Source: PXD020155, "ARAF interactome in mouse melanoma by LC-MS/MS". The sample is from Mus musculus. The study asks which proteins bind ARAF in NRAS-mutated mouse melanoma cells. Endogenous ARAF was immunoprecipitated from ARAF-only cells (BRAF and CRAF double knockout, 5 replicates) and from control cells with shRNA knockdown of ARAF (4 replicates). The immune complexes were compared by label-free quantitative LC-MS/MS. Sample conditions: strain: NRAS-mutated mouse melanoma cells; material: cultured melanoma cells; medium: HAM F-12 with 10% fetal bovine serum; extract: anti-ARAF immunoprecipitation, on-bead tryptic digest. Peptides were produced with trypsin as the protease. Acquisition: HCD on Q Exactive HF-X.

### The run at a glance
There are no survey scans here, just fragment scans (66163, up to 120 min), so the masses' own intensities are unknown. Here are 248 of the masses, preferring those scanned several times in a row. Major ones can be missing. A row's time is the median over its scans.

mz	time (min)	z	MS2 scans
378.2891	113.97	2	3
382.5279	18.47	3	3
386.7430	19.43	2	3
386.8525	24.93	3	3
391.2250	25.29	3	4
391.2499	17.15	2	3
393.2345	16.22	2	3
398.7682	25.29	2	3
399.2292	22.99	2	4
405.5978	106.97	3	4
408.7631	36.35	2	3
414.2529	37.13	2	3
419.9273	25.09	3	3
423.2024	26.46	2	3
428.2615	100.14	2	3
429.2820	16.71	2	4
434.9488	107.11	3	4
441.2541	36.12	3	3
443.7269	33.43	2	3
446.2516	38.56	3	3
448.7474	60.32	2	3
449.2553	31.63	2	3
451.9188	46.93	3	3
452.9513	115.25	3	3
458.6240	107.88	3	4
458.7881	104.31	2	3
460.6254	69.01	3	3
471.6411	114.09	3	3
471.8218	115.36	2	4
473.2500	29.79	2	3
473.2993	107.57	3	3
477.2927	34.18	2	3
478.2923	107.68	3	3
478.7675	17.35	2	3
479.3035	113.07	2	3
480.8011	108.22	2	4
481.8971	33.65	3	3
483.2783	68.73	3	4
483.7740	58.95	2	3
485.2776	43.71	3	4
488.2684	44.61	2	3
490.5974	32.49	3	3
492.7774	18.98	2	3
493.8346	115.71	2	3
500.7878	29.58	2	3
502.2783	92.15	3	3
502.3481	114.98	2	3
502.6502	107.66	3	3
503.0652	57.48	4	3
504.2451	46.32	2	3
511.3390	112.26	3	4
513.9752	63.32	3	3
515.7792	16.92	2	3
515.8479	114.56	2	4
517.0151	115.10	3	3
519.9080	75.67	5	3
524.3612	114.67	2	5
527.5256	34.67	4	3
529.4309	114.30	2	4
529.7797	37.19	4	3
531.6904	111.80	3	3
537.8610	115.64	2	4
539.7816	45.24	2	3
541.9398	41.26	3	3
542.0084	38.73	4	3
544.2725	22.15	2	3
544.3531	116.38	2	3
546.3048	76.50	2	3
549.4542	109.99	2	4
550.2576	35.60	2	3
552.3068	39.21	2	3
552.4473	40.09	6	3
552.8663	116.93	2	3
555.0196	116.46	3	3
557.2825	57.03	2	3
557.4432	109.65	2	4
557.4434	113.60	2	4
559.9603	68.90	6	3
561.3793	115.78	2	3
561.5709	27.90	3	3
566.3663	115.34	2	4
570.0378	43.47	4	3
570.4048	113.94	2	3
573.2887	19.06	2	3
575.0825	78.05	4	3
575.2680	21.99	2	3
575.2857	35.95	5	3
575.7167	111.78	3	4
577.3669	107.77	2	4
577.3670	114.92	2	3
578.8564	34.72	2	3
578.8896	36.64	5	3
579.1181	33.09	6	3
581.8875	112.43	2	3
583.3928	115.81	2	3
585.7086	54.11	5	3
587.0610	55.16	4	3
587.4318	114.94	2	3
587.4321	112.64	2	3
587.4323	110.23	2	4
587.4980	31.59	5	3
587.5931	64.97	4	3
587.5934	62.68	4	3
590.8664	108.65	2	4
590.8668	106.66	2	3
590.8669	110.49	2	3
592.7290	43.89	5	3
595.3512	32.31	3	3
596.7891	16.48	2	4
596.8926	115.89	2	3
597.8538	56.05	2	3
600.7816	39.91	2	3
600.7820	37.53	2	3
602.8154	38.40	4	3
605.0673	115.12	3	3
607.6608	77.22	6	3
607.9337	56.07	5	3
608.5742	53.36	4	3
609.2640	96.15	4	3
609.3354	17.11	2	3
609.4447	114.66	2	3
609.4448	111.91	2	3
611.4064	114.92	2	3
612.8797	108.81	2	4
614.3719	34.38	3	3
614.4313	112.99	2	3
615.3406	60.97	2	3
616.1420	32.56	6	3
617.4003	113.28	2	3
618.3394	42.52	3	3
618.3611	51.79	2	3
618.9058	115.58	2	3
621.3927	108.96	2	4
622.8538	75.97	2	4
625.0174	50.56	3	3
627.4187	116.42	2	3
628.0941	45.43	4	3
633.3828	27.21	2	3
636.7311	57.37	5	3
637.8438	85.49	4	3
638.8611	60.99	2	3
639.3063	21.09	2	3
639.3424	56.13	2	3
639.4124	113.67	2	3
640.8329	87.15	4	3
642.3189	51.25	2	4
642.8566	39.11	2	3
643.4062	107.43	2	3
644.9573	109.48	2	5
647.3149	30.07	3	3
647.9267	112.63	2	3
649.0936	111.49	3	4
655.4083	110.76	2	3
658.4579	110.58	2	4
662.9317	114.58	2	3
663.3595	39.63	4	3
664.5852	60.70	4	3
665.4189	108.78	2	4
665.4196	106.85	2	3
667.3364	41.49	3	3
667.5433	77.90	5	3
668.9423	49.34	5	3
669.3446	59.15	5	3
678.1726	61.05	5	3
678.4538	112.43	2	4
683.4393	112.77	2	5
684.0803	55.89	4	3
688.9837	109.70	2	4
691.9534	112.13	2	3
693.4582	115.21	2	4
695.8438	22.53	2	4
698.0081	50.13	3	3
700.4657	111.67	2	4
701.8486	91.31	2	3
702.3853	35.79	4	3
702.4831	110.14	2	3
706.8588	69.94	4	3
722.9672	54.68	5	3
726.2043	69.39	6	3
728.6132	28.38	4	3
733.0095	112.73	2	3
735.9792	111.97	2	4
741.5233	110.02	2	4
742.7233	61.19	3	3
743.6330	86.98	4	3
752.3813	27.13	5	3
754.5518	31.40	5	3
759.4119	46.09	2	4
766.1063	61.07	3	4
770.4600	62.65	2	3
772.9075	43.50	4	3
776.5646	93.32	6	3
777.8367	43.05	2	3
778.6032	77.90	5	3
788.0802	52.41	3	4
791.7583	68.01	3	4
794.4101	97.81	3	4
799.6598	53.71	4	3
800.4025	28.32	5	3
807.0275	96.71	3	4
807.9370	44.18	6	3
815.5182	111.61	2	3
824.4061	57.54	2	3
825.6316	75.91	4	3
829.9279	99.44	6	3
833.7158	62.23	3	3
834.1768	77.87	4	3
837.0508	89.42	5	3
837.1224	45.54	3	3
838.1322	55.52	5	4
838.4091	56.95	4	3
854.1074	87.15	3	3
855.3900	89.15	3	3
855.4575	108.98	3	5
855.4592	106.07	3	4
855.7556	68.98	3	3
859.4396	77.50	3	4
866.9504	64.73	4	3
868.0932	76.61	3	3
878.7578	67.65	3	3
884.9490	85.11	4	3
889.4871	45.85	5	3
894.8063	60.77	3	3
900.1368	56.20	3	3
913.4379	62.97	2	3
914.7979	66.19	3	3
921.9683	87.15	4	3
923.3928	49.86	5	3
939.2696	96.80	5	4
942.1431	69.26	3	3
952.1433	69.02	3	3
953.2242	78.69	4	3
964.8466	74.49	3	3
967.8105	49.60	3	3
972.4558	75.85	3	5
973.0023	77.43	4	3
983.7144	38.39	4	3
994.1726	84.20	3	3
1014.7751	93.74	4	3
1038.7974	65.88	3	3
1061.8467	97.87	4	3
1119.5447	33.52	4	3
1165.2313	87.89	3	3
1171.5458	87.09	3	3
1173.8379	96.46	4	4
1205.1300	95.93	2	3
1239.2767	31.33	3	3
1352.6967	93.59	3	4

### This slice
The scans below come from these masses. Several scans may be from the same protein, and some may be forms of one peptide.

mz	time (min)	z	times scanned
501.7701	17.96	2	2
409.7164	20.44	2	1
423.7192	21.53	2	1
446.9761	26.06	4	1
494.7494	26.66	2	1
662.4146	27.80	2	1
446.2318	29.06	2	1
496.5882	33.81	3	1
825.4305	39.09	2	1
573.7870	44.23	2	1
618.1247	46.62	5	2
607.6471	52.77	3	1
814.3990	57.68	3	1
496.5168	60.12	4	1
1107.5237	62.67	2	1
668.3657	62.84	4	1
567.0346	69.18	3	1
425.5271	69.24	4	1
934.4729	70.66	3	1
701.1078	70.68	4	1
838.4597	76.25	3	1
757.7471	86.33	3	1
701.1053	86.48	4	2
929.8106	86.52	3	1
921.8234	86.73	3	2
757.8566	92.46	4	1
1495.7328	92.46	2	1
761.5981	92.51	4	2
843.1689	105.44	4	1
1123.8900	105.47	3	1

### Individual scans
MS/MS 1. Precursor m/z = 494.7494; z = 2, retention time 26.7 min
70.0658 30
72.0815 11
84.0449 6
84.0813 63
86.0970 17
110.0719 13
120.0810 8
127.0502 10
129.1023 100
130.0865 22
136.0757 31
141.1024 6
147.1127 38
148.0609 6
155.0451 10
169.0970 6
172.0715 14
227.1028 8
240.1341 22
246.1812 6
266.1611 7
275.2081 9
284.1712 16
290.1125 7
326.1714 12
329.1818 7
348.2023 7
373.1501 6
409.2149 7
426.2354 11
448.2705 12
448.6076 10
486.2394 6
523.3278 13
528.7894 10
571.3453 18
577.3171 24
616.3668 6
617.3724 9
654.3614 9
Candidate peptides: {"GNYMTFKK": 0.99}
Explained peaks: 84.0813: immonium K-NH3 | 120.0810: immonium F | 129.1023: y1-H2O | 130.0865: y1-NH3 | 136.0757: immonium Y | 147.1127: y1 | 155.0451: b2-NH3 | 172.0715: b2 | 275.2081: y2 | 409.2149: y6^2+ | 486.2394: precursor-NH3^2+ | 523.3278: y4 | 654.3614: y5

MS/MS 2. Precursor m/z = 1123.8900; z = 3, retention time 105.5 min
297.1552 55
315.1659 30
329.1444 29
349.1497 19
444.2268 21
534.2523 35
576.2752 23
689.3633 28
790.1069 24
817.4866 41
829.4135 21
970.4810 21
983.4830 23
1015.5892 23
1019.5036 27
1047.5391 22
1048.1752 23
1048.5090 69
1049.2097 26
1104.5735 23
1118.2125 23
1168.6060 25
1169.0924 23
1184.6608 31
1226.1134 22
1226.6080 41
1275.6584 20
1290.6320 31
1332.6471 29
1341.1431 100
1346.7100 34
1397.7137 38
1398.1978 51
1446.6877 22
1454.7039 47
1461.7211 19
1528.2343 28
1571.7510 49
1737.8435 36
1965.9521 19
Candidate peptides: {"NLSFNITEDELKEVFEDAMEIRLVSQDGK": 0.99}
Explained peaks: 297.1552: b3-H2O | 315.1659: b3 | 349.1497: int SFN | 444.2268: b4-H2O | 534.2523: y5 | 576.2752: b5 | 689.3633: b6 | 983.4830: y17^2+ | 1015.5892: y9 | 1047.5391: y18^2+ | 1048.1752: y27^3+ | 1048.5090: y27^3+ isotope | 1118.2125: precursor-NH3^3+ | 1168.6060: y20^2+ | 1226.1134: y21^2+ | 1226.6080: y21^2+ isotope | 1275.6584: y11 | 1290.6320: y22^2+ | 1332.6471: y23-NH3^2+ | 1341.1431: y23^2+ | 1346.7100: y12 | 1397.7137: y24^2+ | 1454.7039: y25^2+ | 1461.7211: y13 | 1528.2343: y26^2+ | 1571.7510: y27^2+ | 1737.8435: y15 | 1965.9521: y17

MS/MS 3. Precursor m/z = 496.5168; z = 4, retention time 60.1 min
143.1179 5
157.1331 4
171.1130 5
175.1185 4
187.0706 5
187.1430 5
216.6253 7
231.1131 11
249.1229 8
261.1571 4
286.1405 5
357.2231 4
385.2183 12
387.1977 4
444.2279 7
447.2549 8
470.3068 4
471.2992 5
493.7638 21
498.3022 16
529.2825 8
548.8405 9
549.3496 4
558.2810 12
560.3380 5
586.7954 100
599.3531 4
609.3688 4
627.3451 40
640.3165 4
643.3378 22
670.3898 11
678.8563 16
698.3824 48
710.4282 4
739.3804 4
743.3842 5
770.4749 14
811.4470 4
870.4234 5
Candidate peptides: {"REVLEALGEVMVNRPRD": 0.99}
Explained peaks: 143.1179: int LG-CO | 171.1130: int LG | 187.0706: int GE | 286.1405: int GEV | 357.2231: a3 | 385.2183: b3 | 387.1977: y3 | 444.2279: y7^2+ | 470.3068: a4 | 493.7638: y8^2+ | 498.3022: b4 | 558.2810: y9^2+ | 586.7954: y10^2+ | 599.3531: a5 | 627.3451: b5 | 640.3165: y5-NH3 | 643.3378: y11^2+ | 670.3898: a6 | 678.8563: y12^2+ | 698.3824: b6 | 739.3804: y6-NH3 | 743.3842: y13^2+ | 870.4234: y7-NH3

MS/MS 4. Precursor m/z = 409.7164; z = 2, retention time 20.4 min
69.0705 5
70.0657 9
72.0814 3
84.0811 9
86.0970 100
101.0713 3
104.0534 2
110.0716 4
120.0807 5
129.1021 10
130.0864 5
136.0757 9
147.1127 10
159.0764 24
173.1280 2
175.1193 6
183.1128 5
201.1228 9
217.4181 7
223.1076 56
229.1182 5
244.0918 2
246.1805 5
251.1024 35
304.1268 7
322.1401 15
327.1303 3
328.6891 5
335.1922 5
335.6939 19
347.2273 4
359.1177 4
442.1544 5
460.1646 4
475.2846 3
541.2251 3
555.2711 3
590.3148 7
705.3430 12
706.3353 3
Candidate peptides: {"IDDQTVK": 0.99}
Explained peaks: 72.0814: immonium V | 84.0811: immonium K-NH3 | 86.0970: immonium L/I | 101.0713: immonium Q | 129.1021: y1-H2O | 130.0864: y1-NH3 | 147.1127: y1 | 201.1228: a2 | 229.1182: b2 | 246.1805: y2 | 347.2273: y3 | 359.1177: int DDQ | 460.1646: int DDQT | 475.2846: y4 | 590.3148: y5 | 705.3430: y6

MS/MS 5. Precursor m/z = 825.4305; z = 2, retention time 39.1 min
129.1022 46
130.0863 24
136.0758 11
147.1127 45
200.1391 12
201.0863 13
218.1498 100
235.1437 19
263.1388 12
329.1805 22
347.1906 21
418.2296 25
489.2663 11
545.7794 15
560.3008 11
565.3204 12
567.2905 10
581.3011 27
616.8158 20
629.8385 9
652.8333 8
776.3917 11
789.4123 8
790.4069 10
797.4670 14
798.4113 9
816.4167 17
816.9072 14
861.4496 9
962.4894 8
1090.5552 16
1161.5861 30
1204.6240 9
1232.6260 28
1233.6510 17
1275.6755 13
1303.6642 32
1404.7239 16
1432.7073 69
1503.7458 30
Candidate peptides: {"VYEELRATGAAAAEAK": 0.99}
Explained peaks: 129.1022: y1-H2O | 130.0863: y1-NH3 | 136.0758: immonium Y | 147.1127: y1 | 200.1391: y2-H2O | 201.0863: int AE | 218.1498: y2 | 235.1437: a2 | 263.1388: b2 | 329.1805: y3-H2O | 347.1906: y3 | 418.2296: y4 | 489.2663: y5 | 545.7794: b10^2+ | 560.3008: y6 | 565.3204: y12^2+ | 581.3011: b11^2+ | 616.8158: b12^2+ | 629.8385: y13^2+ | 789.4123: y9 | 790.4069: b6 | 816.4167: precursor-H2O^2+ | 816.9072: precursor-NH3^2+ | 861.4496: b7 | 962.4894: b8 | 1090.5552: b10 | 1161.5861: b11 | 1204.6240: a12 | 1232.6260: b12 | 1275.6755: a13 | 1303.6642: b13 | 1432.7073: b14 | 1503.7458: b15

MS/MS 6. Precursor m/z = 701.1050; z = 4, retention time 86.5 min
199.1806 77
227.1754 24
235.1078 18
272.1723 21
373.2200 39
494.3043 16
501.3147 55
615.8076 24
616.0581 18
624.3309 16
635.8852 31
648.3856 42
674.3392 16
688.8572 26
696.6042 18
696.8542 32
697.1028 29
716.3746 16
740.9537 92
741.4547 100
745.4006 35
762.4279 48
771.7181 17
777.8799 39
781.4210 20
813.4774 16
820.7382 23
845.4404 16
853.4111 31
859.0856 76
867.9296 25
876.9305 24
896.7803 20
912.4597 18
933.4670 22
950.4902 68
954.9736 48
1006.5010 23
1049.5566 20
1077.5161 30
Candidate peptides: unassigned

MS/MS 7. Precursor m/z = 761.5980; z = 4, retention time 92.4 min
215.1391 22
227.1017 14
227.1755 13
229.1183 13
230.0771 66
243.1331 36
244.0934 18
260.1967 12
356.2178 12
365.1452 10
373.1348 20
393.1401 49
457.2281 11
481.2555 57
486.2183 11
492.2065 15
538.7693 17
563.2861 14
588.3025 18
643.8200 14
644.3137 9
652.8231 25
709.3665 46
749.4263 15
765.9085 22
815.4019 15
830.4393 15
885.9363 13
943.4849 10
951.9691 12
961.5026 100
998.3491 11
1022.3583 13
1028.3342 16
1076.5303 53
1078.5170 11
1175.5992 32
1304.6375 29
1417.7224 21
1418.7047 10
Candidate peptides: {"DNYVPEVSALDQEIIEVDPDTKEMLK + an iron(III) ion in place of three protons (+52.911 Da) (site open)": 0.90}
Explained peaks: 215.1391: int EI-CO | 227.1755: int II | 229.1183: int LD | 230.0771: b2 | 243.1331: int EI | 244.0934: int DQ | 260.1967: y2 | 356.2178: int EII | 365.1452: a3 | 373.1348: int DQE | 393.1401: b3 | 457.2281: int IEVD | 481.2555: y8^2+ | 486.2183: int LDQE | 492.2065: b4 | 538.7693: y9^2+ | 588.3025: y10^2+ | 643.8200: y11-H2O^2+ | 644.3137: y11-NH3^2+ | 652.8231: y11^2+ | 709.3665: y12^2+ | 749.4263: y6 | 765.9085: y13^2+ | 943.4849: y8-H2O | 951.9691: y16^2+ | 961.5026: y8 | 1076.5303: y9 | 1175.5992: y10 | 1304.6375: y11 | 1417.7224: y12

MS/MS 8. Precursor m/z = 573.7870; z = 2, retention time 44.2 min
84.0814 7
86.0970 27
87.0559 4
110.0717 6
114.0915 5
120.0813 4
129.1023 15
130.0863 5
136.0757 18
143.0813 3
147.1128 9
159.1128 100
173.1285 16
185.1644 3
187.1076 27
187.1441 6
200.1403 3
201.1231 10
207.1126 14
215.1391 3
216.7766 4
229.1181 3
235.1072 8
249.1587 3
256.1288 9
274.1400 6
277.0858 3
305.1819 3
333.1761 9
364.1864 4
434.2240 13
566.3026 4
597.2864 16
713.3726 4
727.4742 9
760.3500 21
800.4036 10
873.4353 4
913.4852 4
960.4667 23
Candidate peptides: {"SVSLYYTGEK": 0.99}
Explained peaks: 84.0814: immonium K-NH3 | 86.0970: immonium L/I | 129.1023: y1-H2O | 130.0863: y1-NH3 | 136.0757: immonium Y | 147.1128: y1 | 159.1128: a2 | 173.1285: int SL-CO | 187.1076: b2 | 201.1231: int SL | 256.1288: b3-H2O | 274.1400: b3 | 333.1761: y3 | 364.1864: int SLY | 434.2240: y4 | 597.2864: y5 | 760.3500: y6 | 873.4353: y7 | 960.4667: y8

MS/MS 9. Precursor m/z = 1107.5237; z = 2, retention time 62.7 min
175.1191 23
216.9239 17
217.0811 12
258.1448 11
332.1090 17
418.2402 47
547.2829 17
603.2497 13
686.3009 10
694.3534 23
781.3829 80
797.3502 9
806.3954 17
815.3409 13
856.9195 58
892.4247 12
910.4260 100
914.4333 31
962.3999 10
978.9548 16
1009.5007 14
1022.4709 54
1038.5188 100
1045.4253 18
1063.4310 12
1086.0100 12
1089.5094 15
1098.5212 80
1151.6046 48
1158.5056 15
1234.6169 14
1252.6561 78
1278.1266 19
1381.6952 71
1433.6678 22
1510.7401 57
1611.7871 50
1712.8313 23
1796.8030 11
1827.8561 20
Candidate peptides: {"GLSEDTTEETLKESFEGSVR": 0.99}
Explained peaks: 175.1191: y1 | 217.0811: int SE | 258.1448: b3 | 332.1090: int SED | 418.2402: y4 | 547.2829: y5 | 686.3009: b7-H2O | 694.3534: y6 | 781.3829: y7 | 806.3954: y14^2+ | 815.3409: b8-H2O | 856.9195: y15^2+ | 910.4260: y8 | 914.4333: y16^2+ | 962.3999: b9 | 978.9548: y17^2+ | 1022.4709: y18^2+ | 1038.5188: y9 | 1045.4253: b10-H2O | 1098.5212: precursor-H2O^2+ | 1151.6046: y10 | 1158.5056: b11-H2O | 1252.6561: y11 | 1381.6952: y12 | 1433.6678: b13 | 1510.7401: y13 | 1611.7871: y14 | 1712.8313: y15 | 1796.8030: b16 | 1827.8561: y16

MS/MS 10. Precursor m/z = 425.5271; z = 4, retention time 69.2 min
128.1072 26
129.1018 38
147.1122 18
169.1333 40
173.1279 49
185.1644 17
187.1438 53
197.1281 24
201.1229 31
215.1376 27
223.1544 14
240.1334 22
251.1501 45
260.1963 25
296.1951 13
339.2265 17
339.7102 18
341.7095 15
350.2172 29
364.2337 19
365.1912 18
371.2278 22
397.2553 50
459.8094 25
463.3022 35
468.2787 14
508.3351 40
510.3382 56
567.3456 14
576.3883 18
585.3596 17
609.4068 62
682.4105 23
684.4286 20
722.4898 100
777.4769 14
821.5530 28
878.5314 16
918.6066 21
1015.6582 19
Candidate peptides: {"VTLEKLPPVLVLHLK": 0.99}
Explained peaks: 129.1018: y1-H2O | 147.1122: y1 | 169.1333: int PV-CO | 173.1279: a2 | 187.1438: int TL-CO | 197.1281: int PV | 201.1229: b2 | 215.1376: int TL | 223.1544: int LH-CO | 251.1501: int LH | 260.1963: y2 | 296.1951: b3-H2O | 339.2265: y9^3+ | 350.2172: int VLH | 364.2337: int LHL | 371.2278: int LEK | 397.2553: y3 | 459.8094: y8^2+ | 463.3022: int LVLH | 468.2787: int EKLP | 508.3351: y9^2+ | 510.3382: y4 | 609.4068: y5 | 684.4286: b6 | 722.4898: y6 | 821.5530: y7 | 878.5314: b8 | 918.6066: y8 | 1015.6582: y9

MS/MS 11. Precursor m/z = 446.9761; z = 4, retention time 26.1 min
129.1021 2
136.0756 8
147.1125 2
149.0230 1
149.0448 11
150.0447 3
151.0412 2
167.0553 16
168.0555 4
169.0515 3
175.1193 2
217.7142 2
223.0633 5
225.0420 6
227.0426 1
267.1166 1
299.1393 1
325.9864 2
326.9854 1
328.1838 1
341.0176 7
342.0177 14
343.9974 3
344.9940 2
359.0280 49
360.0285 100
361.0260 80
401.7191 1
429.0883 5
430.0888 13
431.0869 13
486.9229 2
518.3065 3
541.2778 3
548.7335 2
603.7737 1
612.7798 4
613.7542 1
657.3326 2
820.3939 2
Candidate peptides: {"YYTRLGNDFHTNKR": 0.90}
Explained peaks: 136.0756: immonium Y | 175.1193: y1 | 299.1393: a2 | 328.1838: y5^2+ | 401.7191: y6^2+ | 486.9229: y12^3+ | 518.3065: y4 | 541.2778: y13^3+

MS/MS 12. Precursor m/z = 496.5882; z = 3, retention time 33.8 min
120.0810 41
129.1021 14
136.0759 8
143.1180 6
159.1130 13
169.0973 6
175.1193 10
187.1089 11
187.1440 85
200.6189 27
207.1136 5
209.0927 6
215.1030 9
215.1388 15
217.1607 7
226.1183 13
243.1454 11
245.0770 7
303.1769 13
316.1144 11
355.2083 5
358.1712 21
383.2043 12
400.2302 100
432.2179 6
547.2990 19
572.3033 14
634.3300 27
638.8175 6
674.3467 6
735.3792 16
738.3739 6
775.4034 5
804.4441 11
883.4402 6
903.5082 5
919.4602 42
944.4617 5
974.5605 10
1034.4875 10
Relative to scan 8, this peptide measures about 341.18 Da heavier. The peaks in common include that scan's b2. Moved by the same mass: that scan's y3 to 674.3467 (y6 here), y4 to 775.4034 (y7 here).
Candidate peptides: {"SVSLYYTGEKGQR": 0.90}
Explained peaks: 136.0759: immonium Y | 159.1130: a2 | 169.0973: b2-H2O | 175.1193: y1 | 187.1089: b2 | 303.1769: y2 | 674.3467: y6 | 775.4034: y7

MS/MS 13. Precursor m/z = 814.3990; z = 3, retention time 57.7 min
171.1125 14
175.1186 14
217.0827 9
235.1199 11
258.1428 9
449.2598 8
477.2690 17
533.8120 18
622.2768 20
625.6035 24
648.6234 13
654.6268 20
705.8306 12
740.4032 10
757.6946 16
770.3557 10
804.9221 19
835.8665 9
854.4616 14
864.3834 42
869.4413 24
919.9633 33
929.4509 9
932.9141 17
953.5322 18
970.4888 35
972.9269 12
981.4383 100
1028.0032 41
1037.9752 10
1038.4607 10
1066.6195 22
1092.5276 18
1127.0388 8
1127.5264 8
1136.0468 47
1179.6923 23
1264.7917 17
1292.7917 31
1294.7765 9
Compared with scan 9, the neutral mass is about 227.14 Da heavier. The peaks in common include that scan's b3 and y1. Shifted by that mass, divided by the ion's charge: that scan's y14^2+ to 919.9633 (y16^2+ here), y15^2+ to 970.4888 (y17^2+ here), y16^2+ to 1028.0032 (y18^2+ here), y17^2+ to 1092.5276 (y19^2+ here), y18^2+ to 1136.0468 (y20^2+ here).
Candidate peptides: {"GLSEDTTEETLKESFEGSVRAR": 0.90}
Explained peaks: 171.1125: b2 | 175.1186: y1 | 258.1428: b3 | 740.4032: y13^2+ | 757.6946: y20^3+ | 804.9221: y14^2+ | 869.4413: y15^2+ | 919.9633: y16^2+ | 970.4888: y17^2+ | 1028.0032: y18^2+ | 1092.5276: y19^2+ | 1127.0388: y20-H2O^2+ | 1127.5264: y20-NH3^2+ | 1136.0468: y20^2+

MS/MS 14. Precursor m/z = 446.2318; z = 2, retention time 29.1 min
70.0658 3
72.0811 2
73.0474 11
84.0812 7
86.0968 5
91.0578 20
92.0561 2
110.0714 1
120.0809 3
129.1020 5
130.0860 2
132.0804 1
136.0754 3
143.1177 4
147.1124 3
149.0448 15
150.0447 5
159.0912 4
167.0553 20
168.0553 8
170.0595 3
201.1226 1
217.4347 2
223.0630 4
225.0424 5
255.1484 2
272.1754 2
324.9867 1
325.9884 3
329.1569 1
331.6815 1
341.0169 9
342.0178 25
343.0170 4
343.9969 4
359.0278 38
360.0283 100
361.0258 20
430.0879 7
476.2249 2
Candidate peptides: {"WLQETSK": 0.60}
Explained peaks: 84.0812: immonium K-NH3 | 86.0968: immonium L/I | 129.1020: y1-H2O | 130.0860: y1-NH3 | 147.1124: y1 | 159.0912: immonium W | 272.1754: a2

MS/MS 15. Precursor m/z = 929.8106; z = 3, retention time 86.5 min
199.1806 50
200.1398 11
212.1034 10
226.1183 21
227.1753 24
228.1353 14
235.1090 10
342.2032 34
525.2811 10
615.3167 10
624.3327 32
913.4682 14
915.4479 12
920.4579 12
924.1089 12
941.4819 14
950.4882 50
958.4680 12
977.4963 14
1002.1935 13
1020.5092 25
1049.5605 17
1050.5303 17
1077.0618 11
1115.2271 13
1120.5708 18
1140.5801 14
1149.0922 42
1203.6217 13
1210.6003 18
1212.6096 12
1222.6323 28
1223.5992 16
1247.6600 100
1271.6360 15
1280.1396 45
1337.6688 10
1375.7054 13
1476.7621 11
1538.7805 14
Candidate peptides: not identified

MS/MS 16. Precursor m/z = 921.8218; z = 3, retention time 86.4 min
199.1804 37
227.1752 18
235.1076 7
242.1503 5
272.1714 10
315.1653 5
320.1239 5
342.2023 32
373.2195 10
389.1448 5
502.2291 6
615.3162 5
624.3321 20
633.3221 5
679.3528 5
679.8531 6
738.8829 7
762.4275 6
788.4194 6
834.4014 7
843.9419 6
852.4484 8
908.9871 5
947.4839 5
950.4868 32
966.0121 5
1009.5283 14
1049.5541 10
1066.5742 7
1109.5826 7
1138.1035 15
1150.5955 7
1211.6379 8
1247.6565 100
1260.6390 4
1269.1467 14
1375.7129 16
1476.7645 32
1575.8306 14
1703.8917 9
Candidate peptides: {"LLDFGSLSNLQVTQPTVGMNFKTPR": 0.99}
Explained peaks: 199.1804: a2 | 227.1752: b2 | 242.1503: int LQ | 272.1714: y2 | 315.1653: int LSN | 320.1239: int DFG | 342.2023: b3 | 373.2195: y3 | 615.3162: b6-H2O | 624.3321: y11^2+ | 633.3221: b6 | 679.3528: y12-H2O^2+ | 679.8531: y12-NH3^2+ | 738.8829: y13^2+ | 762.4275: y6 | 788.4194: y14^2+ | 843.9419: y15-NH3^2+ | 852.4484: y15^2+ | 908.9871: y16^2+ | 947.4839: b9 | 950.4868: y8 | 966.0121: y17^2+ | 1009.5283: y18^2+ | 1049.5541: y9 | 1109.5826: y20^2+ | 1138.1035: y21^2+ | 1150.5955: y10 | 1211.6379: y22^2+ | 1247.6565: y11 | 1260.6390: y23-NH3^2+ | 1269.1467: y23^2+ | 1375.7129: y12 | 1476.7645: y13 | 1575.8306: y14 | 1703.8917: y15

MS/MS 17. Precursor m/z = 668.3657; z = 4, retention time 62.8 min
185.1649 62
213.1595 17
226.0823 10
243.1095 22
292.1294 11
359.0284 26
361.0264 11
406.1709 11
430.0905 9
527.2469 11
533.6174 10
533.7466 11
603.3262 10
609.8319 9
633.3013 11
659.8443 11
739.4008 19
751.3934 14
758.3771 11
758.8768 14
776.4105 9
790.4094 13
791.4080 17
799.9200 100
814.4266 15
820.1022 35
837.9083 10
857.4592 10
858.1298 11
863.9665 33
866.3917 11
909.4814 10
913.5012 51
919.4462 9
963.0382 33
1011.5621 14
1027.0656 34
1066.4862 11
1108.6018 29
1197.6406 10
Candidate peptides: {"VINQYQVVKPPADRTAYLLYYR": 0.90}
Explained peaks: 185.1649: a2 | 213.1595: b2 | 243.1095: int NQ | 292.1294: int QY | 406.1709: int NQY | 533.6174: y13^3+ | 609.8319: y9^2+ | 739.4008: y18^3+ | 751.3934: y12^2+ | 791.4080: y13-NH3^2+ | 799.9200: y13^2+ | 820.1022: y20^3+ | 863.9665: y14^2+ | 913.5012: y15^2+ | 963.0382: y16^2+ | 1027.0656: y17^2+ | 1108.6018: y18^2+

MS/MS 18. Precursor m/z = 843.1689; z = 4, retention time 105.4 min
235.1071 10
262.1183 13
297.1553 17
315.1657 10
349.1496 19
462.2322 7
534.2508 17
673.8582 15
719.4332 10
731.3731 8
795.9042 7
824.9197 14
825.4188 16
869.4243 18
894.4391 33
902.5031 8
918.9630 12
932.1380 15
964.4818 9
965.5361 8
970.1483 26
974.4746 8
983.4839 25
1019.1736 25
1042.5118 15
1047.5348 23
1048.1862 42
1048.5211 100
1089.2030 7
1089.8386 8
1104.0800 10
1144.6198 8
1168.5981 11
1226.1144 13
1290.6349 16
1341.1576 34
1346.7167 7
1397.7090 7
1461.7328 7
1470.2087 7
Same neutral mass as scan 2, at another charge and at about the same time. The peaks in common include scan 2's y17^2+, y18^2+, y20^2+, y21^2+, y22^2+, y23^2+, y24^2+ and y27^3+.
Candidate peptides: {"NLSFNITEDELKEVFEDAMEIRLVSQDGK": 0.99}
Explained peaks: 235.1071: int SF | 262.1183: int FN | 297.1553: b3-H2O | 315.1657: b3 | 349.1496: int SFN | 462.2322: b4 | 534.2508: y5 | 673.8582: y12^2+ | 731.3731: y13^2+ | 795.9042: y14^2+ | 869.4243: y15^2+ | 894.4391: y23^3+ | 902.5031: y8 | 918.9630: y16^2+ | 932.1380: y24^3+ | 970.1483: y25^3+ | 974.4746: y17-H2O^2+ | 983.4839: y17^2+ | 1019.1736: y26^3+ | 1047.5348: y18^2+ | 1048.1862: y27^3+ | 1048.5211: y27^3+ isotope | 1104.0800: y19^2+ | 1144.6198: y10 | 1168.5981: y20^2+ | 1226.1144: y21^2+ | 1290.6349: y22^2+ | 1341.1576: y23^2+ | 1346.7167: y12 | 1397.7090: y24^2+ | 1461.7328: y13

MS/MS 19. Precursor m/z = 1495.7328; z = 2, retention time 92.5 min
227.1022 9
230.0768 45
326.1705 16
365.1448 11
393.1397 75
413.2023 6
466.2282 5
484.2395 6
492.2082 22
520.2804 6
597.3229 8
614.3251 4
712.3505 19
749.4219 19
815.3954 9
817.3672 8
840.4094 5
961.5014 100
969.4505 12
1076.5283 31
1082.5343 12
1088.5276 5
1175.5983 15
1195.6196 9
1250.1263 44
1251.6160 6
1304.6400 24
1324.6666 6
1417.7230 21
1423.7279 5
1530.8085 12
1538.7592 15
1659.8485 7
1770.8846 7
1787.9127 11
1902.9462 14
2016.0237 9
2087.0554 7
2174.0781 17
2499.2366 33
Compared with scan 7, this peptide measures about 52.91 Da lighter. Shared peaks include scan 7's b3, b4, y6, y8, y9, y10, y11 and y12.
Candidate peptides: {"DNYVPEVSALDQEIIEVDPDTKEMLK": 0.99}
Explained peaks: 227.1022: int PE | 230.0768: b2 | 326.1705: int VPE | 365.1448: a3 | 393.1397: b3 | 413.2023: int PEVS | 484.2395: int PEVSA | 492.2082: b4 | 520.2804: y4 | 597.3229: int PEVSAL | 749.4219: y6 | 817.3672: b7 | 961.5014: y8 | 1076.5283: y9 | 1088.5276: b10 | 1175.5983: y10 | 1250.1263: y22^2+ | 1304.6400: y11 | 1417.7230: y12 | 1530.8085: y13 | 1659.8485: y14 | 1770.8846: y15-NH3 | 1787.9127: y15 | 1902.9462: y16 | 2016.0237: y17 | 2087.0554: y18 | 2174.0781: y19 | 2499.2366: y22

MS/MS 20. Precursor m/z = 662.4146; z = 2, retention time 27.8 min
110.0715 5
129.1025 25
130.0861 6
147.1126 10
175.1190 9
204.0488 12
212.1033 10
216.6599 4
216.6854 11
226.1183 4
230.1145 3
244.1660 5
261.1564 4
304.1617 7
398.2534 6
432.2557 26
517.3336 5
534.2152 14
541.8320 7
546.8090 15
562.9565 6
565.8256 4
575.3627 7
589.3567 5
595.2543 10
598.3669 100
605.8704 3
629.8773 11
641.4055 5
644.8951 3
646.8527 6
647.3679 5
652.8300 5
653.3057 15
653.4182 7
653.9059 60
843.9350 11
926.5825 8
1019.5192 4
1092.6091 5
Candidate peptides: {"IQRGPVRGISIK": 0.90}
Explained peaks: 129.1025: y1-H2O | 130.0861: y1-NH3 | 147.1126: y1 | 398.2534: b3 | 517.3336: y5 | 589.3567: b11^2+ | 605.8704: y11^2+ | 653.4182: precursor-H2O^2+ | 653.9059: precursor-NH3^2+ | 926.5825: y9

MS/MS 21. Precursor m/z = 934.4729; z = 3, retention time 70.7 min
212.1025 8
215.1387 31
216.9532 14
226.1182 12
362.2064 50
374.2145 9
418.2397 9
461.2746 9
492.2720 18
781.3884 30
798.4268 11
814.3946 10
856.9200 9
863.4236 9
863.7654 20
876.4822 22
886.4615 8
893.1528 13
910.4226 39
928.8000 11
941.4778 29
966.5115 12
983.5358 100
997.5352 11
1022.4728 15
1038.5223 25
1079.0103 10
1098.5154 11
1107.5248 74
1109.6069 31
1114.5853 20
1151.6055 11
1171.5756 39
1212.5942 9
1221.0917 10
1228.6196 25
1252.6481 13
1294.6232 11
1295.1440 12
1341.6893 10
Candidate peptides: {"TLFVKGLSENTTEETLKESFEGSVR": 0.90}
Explained peaks: 215.1387: b2 | 362.2064: b3 | 418.2397: y4 | 461.2746: b4 | 781.3884: y7 | 856.9200: y15^2+ | 910.4226: y8 | 928.8000: precursor-NH3^3+ | 1038.5223: y9 | 1098.5154: y20-NH3^2+ | 1151.6055: y10 | 1212.5942: b22-NH3^2+ | 1221.0917: b22^2+ | 1252.6481: y11 | 1341.6893: y24-H2O^2+

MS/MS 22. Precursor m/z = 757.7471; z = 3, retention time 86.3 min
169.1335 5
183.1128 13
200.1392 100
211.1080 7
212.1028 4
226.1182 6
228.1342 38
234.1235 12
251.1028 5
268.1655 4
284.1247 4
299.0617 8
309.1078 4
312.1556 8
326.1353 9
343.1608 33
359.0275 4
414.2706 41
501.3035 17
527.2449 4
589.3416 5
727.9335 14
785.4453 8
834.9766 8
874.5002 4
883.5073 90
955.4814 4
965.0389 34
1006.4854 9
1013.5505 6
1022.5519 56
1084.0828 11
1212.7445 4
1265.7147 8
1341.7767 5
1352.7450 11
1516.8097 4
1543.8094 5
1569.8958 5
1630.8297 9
Candidate peptides: {"NIDYPVDLEISRELLSPGIK": 0.99}
Explained peaks: 200.1392: a2 | 211.1080: b2-NH3 | 228.1342: b2 | 268.1655: int PGI | 312.1556: int PVD | 326.1353: b3-NH3 | 343.1608: b3 | 414.2706: y4 | 501.3035: y5 | 727.9335: y13^2+ | 785.4453: y14^2+ | 834.9766: y15^2+ | 874.5002: y16-H2O^2+ | 883.5073: y16^2+ | 965.0389: y17^2+ | 1013.5505: y18-H2O^2+ | 1022.5519: y18^2+ | 1341.7767: y12 | 1569.8958: y14

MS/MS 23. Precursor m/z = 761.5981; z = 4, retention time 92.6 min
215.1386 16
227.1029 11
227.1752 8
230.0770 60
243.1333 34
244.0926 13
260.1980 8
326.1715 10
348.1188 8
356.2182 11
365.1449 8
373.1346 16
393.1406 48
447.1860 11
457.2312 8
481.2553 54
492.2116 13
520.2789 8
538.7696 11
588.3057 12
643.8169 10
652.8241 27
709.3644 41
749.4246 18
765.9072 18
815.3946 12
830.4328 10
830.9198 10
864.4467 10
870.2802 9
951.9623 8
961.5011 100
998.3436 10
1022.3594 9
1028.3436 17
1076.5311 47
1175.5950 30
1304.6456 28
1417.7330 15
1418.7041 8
Same precursor as scan 7 and at about the same time. Shared peaks include that scan's y10, y10^2+, y11, y11^2+, y12, y12^2+, y13^2+ and y16^2+.
Candidate peptides: {"DNYVPEVSALDQEIIEVDPDTKEMLK plus an iron(III) ion in place of three protons (+52.911 Da), site not determined": 0.90}
Explained peaks: 215.1386: int EI-CO | 227.1752: int II | 230.0770: b2 | 243.1333: int EI | 244.0926: int DQ | 260.1980: y2 | 356.2182: int EII | 365.1449: a3 | 373.1346: int DQE | 393.1406: b3 | 457.2312: int IEVD | 481.2553: y8^2+ | 492.2116: b4 | 520.2789: y4 | 538.7696: y9^2+ | 588.3057: y10^2+ | 643.8169: y11-H2O^2+ | 652.8241: y11^2+ | 709.3644: y12^2+ | 749.4246: y6 | 765.9072: y13^2+ | 830.4328: y14^2+ | 864.4467: y7 | 870.2802: b7 | 951.9623: y16^2+ | 961.5011: y8 | 1028.3436: b9 | 1076.5311: y9 | 1175.5950: y10 | 1304.6456: y11 | 1417.7330: y12

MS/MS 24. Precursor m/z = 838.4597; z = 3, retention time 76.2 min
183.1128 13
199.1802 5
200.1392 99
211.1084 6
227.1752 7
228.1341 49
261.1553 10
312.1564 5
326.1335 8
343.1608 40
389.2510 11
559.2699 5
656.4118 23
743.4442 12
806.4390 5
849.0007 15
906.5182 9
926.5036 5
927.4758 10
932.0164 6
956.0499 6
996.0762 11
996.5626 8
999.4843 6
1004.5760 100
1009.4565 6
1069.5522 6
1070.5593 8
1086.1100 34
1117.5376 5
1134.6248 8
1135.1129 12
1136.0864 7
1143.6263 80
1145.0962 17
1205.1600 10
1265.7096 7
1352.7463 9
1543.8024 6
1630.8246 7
Relative to scan 22, the neutral mass is about 242.14 Da heavier. The peaks in common include that scan's b2 and b3. Moved by the same mass, divided by the ion's charge: that scan's y4 to 656.4118 (y6 here), y5 to 743.4442 (y7 here), y13^2+ to 849.0007 (y15^2+ here), y14^2+ to 906.5182 (y16^2+ here), y15^2+ to 956.0499 (y17^2+ here).
Candidate peptides: {"NIDYPVDLEISRELLSPGIKNK": 0.90}
Explained peaks: 199.1802: int LL-CO | 200.1392: a2 | 211.1084: b2-NH3 | 227.1752: int LL | 228.1341: b2 | 261.1553: y2 | 312.1564: int PVD | 326.1335: b3-NH3 | 343.1608: b3 | 389.2510: y3 | 656.4118: y6 | 743.4442: y7 | 849.0007: y15^2+ | 906.5182: y16^2+ | 956.0499: y17^2+ | 1004.5760: y18^2+ | 1086.1100: y19^2+ | 1134.6248: y20-H2O^2+ | 1135.1129: y20-NH3^2+ | 1143.6263: y20^2+

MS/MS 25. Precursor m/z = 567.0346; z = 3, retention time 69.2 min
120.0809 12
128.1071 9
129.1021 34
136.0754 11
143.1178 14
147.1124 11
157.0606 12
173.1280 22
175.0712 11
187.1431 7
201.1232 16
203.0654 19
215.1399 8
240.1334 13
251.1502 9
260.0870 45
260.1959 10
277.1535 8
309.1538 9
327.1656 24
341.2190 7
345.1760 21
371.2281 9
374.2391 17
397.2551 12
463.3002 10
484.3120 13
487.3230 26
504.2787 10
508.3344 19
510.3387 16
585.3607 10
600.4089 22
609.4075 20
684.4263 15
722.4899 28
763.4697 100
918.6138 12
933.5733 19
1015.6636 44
Same neutral mass as scan 10, in a different charge state and at about the same time. Shared peaks include that scan's y2, y3, y4, y5, y6, y8, y9 and y9^2+.
Candidate peptides: {"VTLEKLPPVLVLHLK": 0.99}
Explained peaks: 129.1021: y1-H2O | 147.1124: y1 | 173.1280: a2 | 187.1431: int TL-CO | 201.1232: b2 | 215.1399: int TL | 251.1502: int LH | 260.1959: y2 | 371.2281: int LEK | 397.2551: y3 | 463.3002: int LVLH | 484.3120: int LEKL | 508.3344: y9^2+ | 510.3387: y4 | 609.4075: y5 | 684.4263: b6 | 722.4899: y6 | 763.4697: b7-H2O | 918.6138: y8 | 1015.6636: y9

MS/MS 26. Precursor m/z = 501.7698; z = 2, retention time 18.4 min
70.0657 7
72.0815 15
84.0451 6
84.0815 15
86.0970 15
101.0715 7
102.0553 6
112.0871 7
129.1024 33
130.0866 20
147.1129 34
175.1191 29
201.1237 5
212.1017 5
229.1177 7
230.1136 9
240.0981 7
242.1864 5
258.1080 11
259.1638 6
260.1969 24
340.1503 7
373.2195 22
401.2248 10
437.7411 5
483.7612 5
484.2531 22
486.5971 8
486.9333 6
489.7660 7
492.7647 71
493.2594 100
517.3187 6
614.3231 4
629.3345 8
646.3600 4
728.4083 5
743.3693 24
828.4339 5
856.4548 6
Candidate peptides: {"QEVEVSRR": 0.99}
Explained peaks: 72.0815: immonium V | 84.0451: immonium E-H2O | 101.0715: a1 | 102.0553: immonium E | 112.0871: immonium R-NH3 | 175.1191: y1 | 201.1237: int EV-CO | 229.1177: int EV | 230.1136: a2 | 240.0981: b2-H2O | 258.1080: b2 | 259.1638: y4^2+ | 340.1503: b3-NH3 | 373.2195: y6^2+ | 401.2248: y3-NH3 | 437.7411: y7^2+ | 492.7647: precursor-H2O^2+ | 493.2594: precursor-NH3^2+ | 517.3187: y4 | 629.3345: y5-NH3 | 646.3600: y5 | 728.4083: y6-NH3

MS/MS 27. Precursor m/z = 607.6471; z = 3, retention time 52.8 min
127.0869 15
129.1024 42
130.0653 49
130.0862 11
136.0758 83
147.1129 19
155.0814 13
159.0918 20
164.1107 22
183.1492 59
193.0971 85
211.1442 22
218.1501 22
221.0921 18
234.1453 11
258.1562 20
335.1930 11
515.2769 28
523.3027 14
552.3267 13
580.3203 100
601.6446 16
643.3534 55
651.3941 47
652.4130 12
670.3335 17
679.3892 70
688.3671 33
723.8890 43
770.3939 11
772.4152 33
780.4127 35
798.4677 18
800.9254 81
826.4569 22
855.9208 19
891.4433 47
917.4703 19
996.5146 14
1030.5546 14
Candidate peptides: {"GYGPATQVRWLQETSK": 0.99}
Explained peaks: 127.0869: int GP-CO | 129.1024: y1-H2O | 130.0862: y1-NH3 | 136.0758: immonium Y | 147.1129: y1 | 155.0814: int GP | 193.0971: a2 | 221.0921: b2 | 234.1453: y2 | 335.1930: y3 | 515.2769: y8-H2O^2+ | 601.6446: precursor-H2O^3+ | 688.3671: y11^2+ | 723.8890: y12^2+ | 772.4152: y13^2+ | 800.9254: y14^2+

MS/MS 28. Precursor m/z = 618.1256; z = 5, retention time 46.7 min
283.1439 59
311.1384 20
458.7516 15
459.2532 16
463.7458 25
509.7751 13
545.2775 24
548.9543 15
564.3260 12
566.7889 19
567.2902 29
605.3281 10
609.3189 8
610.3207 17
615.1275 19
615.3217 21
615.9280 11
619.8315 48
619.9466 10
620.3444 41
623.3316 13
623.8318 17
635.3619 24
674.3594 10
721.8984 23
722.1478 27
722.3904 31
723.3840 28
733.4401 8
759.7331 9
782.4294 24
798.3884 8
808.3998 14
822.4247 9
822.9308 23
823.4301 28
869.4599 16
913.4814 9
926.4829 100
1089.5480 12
Candidate peptides: not identified

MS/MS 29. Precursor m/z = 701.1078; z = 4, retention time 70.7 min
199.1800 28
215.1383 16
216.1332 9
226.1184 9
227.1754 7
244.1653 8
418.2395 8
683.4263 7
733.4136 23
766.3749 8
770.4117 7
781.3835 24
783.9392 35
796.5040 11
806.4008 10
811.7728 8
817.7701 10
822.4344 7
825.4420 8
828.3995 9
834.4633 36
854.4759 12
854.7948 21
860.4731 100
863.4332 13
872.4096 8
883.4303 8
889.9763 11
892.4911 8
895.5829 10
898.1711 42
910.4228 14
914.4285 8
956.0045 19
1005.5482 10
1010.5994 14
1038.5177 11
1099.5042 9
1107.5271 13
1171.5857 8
Same neutral mass as scan 21, at another charge and at about the same time. Shared peaks include that scan's b2, y4, y7, y8 and y9.
Candidate peptides: {"TLFVKGLSENTTEETLKESFEGSVR": 0.90}
Explained peaks: 215.1383: b2 | 418.2395: y4 | 781.3835: y7 | 806.4008: y14^2+ | 910.4228: y8 | 1038.5177: y9

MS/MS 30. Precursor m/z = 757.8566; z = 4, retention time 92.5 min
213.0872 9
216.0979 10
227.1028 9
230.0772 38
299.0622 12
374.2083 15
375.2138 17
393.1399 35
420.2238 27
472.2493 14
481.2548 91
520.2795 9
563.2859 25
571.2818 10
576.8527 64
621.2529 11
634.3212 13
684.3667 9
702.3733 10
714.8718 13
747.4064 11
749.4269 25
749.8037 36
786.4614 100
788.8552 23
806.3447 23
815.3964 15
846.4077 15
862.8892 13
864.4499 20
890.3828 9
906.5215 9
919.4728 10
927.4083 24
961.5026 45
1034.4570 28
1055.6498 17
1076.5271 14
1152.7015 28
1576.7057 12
Candidate peptides: {"DNYVPEVSALDQEIIEVDPDTKEMLK with a calcium ion in place of two protons (+37.947 Da); the site is not settled": 0.40}
Explained peaks: 230.0772: b2 | 374.2083: y3-NH3 | 375.2138: y6^2+ | 393.1399: b3 | 472.2493: y8-H2O^2+ | 481.2548: y8^2+ | 520.2795: y4 | 749.4269: y6 | 846.4077: y22^3+ | 864.4499: y7 | 961.5026: y8 | 1076.5271: y9

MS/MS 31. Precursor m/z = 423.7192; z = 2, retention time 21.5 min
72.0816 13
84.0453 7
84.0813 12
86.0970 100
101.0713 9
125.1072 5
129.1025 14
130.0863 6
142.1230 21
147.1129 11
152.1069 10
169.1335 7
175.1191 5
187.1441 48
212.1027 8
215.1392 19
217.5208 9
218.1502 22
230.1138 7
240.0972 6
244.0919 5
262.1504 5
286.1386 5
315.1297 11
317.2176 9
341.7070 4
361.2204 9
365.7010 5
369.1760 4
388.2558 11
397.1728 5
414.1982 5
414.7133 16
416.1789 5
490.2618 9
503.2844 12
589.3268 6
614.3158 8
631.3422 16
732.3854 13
Relative to scan 26, the neutral mass is about 156.10 Da lighter. Shared peaks include scan 26's y1. Moved by the same mass: scan 26's y4 to 361.2204 (y3 here), y5 to 490.2618 (y4 here).
Candidate peptides: {"QEVEVSR": 0.99}
Explained peaks: 72.0816: immonium V | 84.0453: immonium E-H2O | 101.0713: a1 | 175.1191: y1 | 230.1138: a2 | 240.0972: b2-H2O | 262.1504: y2 | 361.2204: y3 | 414.7133: precursor-H2O^2+ | 490.2618: y4 | 589.3268: y5

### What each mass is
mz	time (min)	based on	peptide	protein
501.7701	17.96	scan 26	QEVEVSRR	Usp10
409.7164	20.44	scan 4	IDDQTVK	Usp10
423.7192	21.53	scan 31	QEVEVSR	Usp10
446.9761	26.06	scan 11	YYTRLGNDFHTNKR	Rps17
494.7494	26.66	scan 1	GNYMTFKK	Abcf1
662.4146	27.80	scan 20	IQRGPVRGISIK	Rps17
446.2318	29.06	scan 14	WLQETSK (uncertain)	Hcfc1, if the peptide is right
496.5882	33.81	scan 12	SVSLYYTGEKGQR	Ncl
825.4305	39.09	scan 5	VYEELRATGAAAAEAK	Abcf1
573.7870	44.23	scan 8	SVSLYYTGEK	Ncl
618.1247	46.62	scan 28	not assigned	-
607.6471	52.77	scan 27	GYGPATQVRWLQETSK	Hcfc1
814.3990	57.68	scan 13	GLSEDTTEETLKESFEGSVRAR	Ncl
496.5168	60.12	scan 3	REVLEALGEVMVNRPRD	Abcf1
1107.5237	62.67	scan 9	GLSEDTTEETLKESFEGSVR	Ncl
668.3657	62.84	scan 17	VINQYQVVKPPADRTAYLLYYR	Usp10
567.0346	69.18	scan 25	VTLEKLPPVLVLHLK	Usp10
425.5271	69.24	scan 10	VTLEKLPPVLVLHLK	Usp10
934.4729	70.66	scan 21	TLFVKGLSENTTEETLKESFEGSVR	a variant or close relative of Ncl
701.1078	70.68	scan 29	TLFVKGLSENTTEETLKESFEGSVR	a variant or close relative of Ncl
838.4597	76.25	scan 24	NIDYPVDLEISRELLSPGIKNK	Usp10
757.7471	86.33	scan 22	NIDYPVDLEISRELLSPGIK	Usp10
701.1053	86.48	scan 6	not assigned	-
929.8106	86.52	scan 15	not assigned	-
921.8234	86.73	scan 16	LLDFGSLSNLQVTQPTVGMNFKTPR	Rps17
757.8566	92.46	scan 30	DNYVPEVSALDQEIIEVDPDTKEMLK + a calcium ion in place of two protons (+37.947 Da) (site open) (only a guess)	Rps17, if the peptide is right
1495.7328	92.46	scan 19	DNYVPEVSALDQEIIEVDPDTKEMLK	Rps17
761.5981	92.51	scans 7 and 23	DNYVPEVSALDQEIIEVDPDTKEMLK + an iron(III) ion in place of three protons (+52.911 Da) (site open)	Rps17
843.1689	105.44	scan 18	NLSFNITEDELKEVFEDAMEIRLVSQDGK	Ncl
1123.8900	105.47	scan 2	NLSFNITEDELKEVFEDAMEIRLVSQDGK	Ncl

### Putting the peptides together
- Scans 1, 3 and 5: 3 peptides of ATP-binding cassette sub-family F member 1 (Abcf1, Q6P542). These scans cover residues 407-422, 523-530 and 821-837 of its 837 residues.
- Scans 2, 8, 9, 12, 13, 18, 21 and 29: 6 peptides of Nucleolin (Ncl, P09405) or of its close relatives.
- Scans 4, 10, 17, 22, 24, 25, 26 and 31: 7 peptides of Ubiquitin carboxyl-terminal hydrolase 10 (Usp10, P52479). These scans cover residues 659-681, 697-718 and 759-787 of its 792 residues.
- Scans 7, 11, 16, 19, 20 and 23: 4 peptides of Small ribosomal subunit protein eS17 (Rps17, P63276). These scans cover residues 20-33, 61-72 and 82-132 of its 135 residues. Scan 30 may belong here too.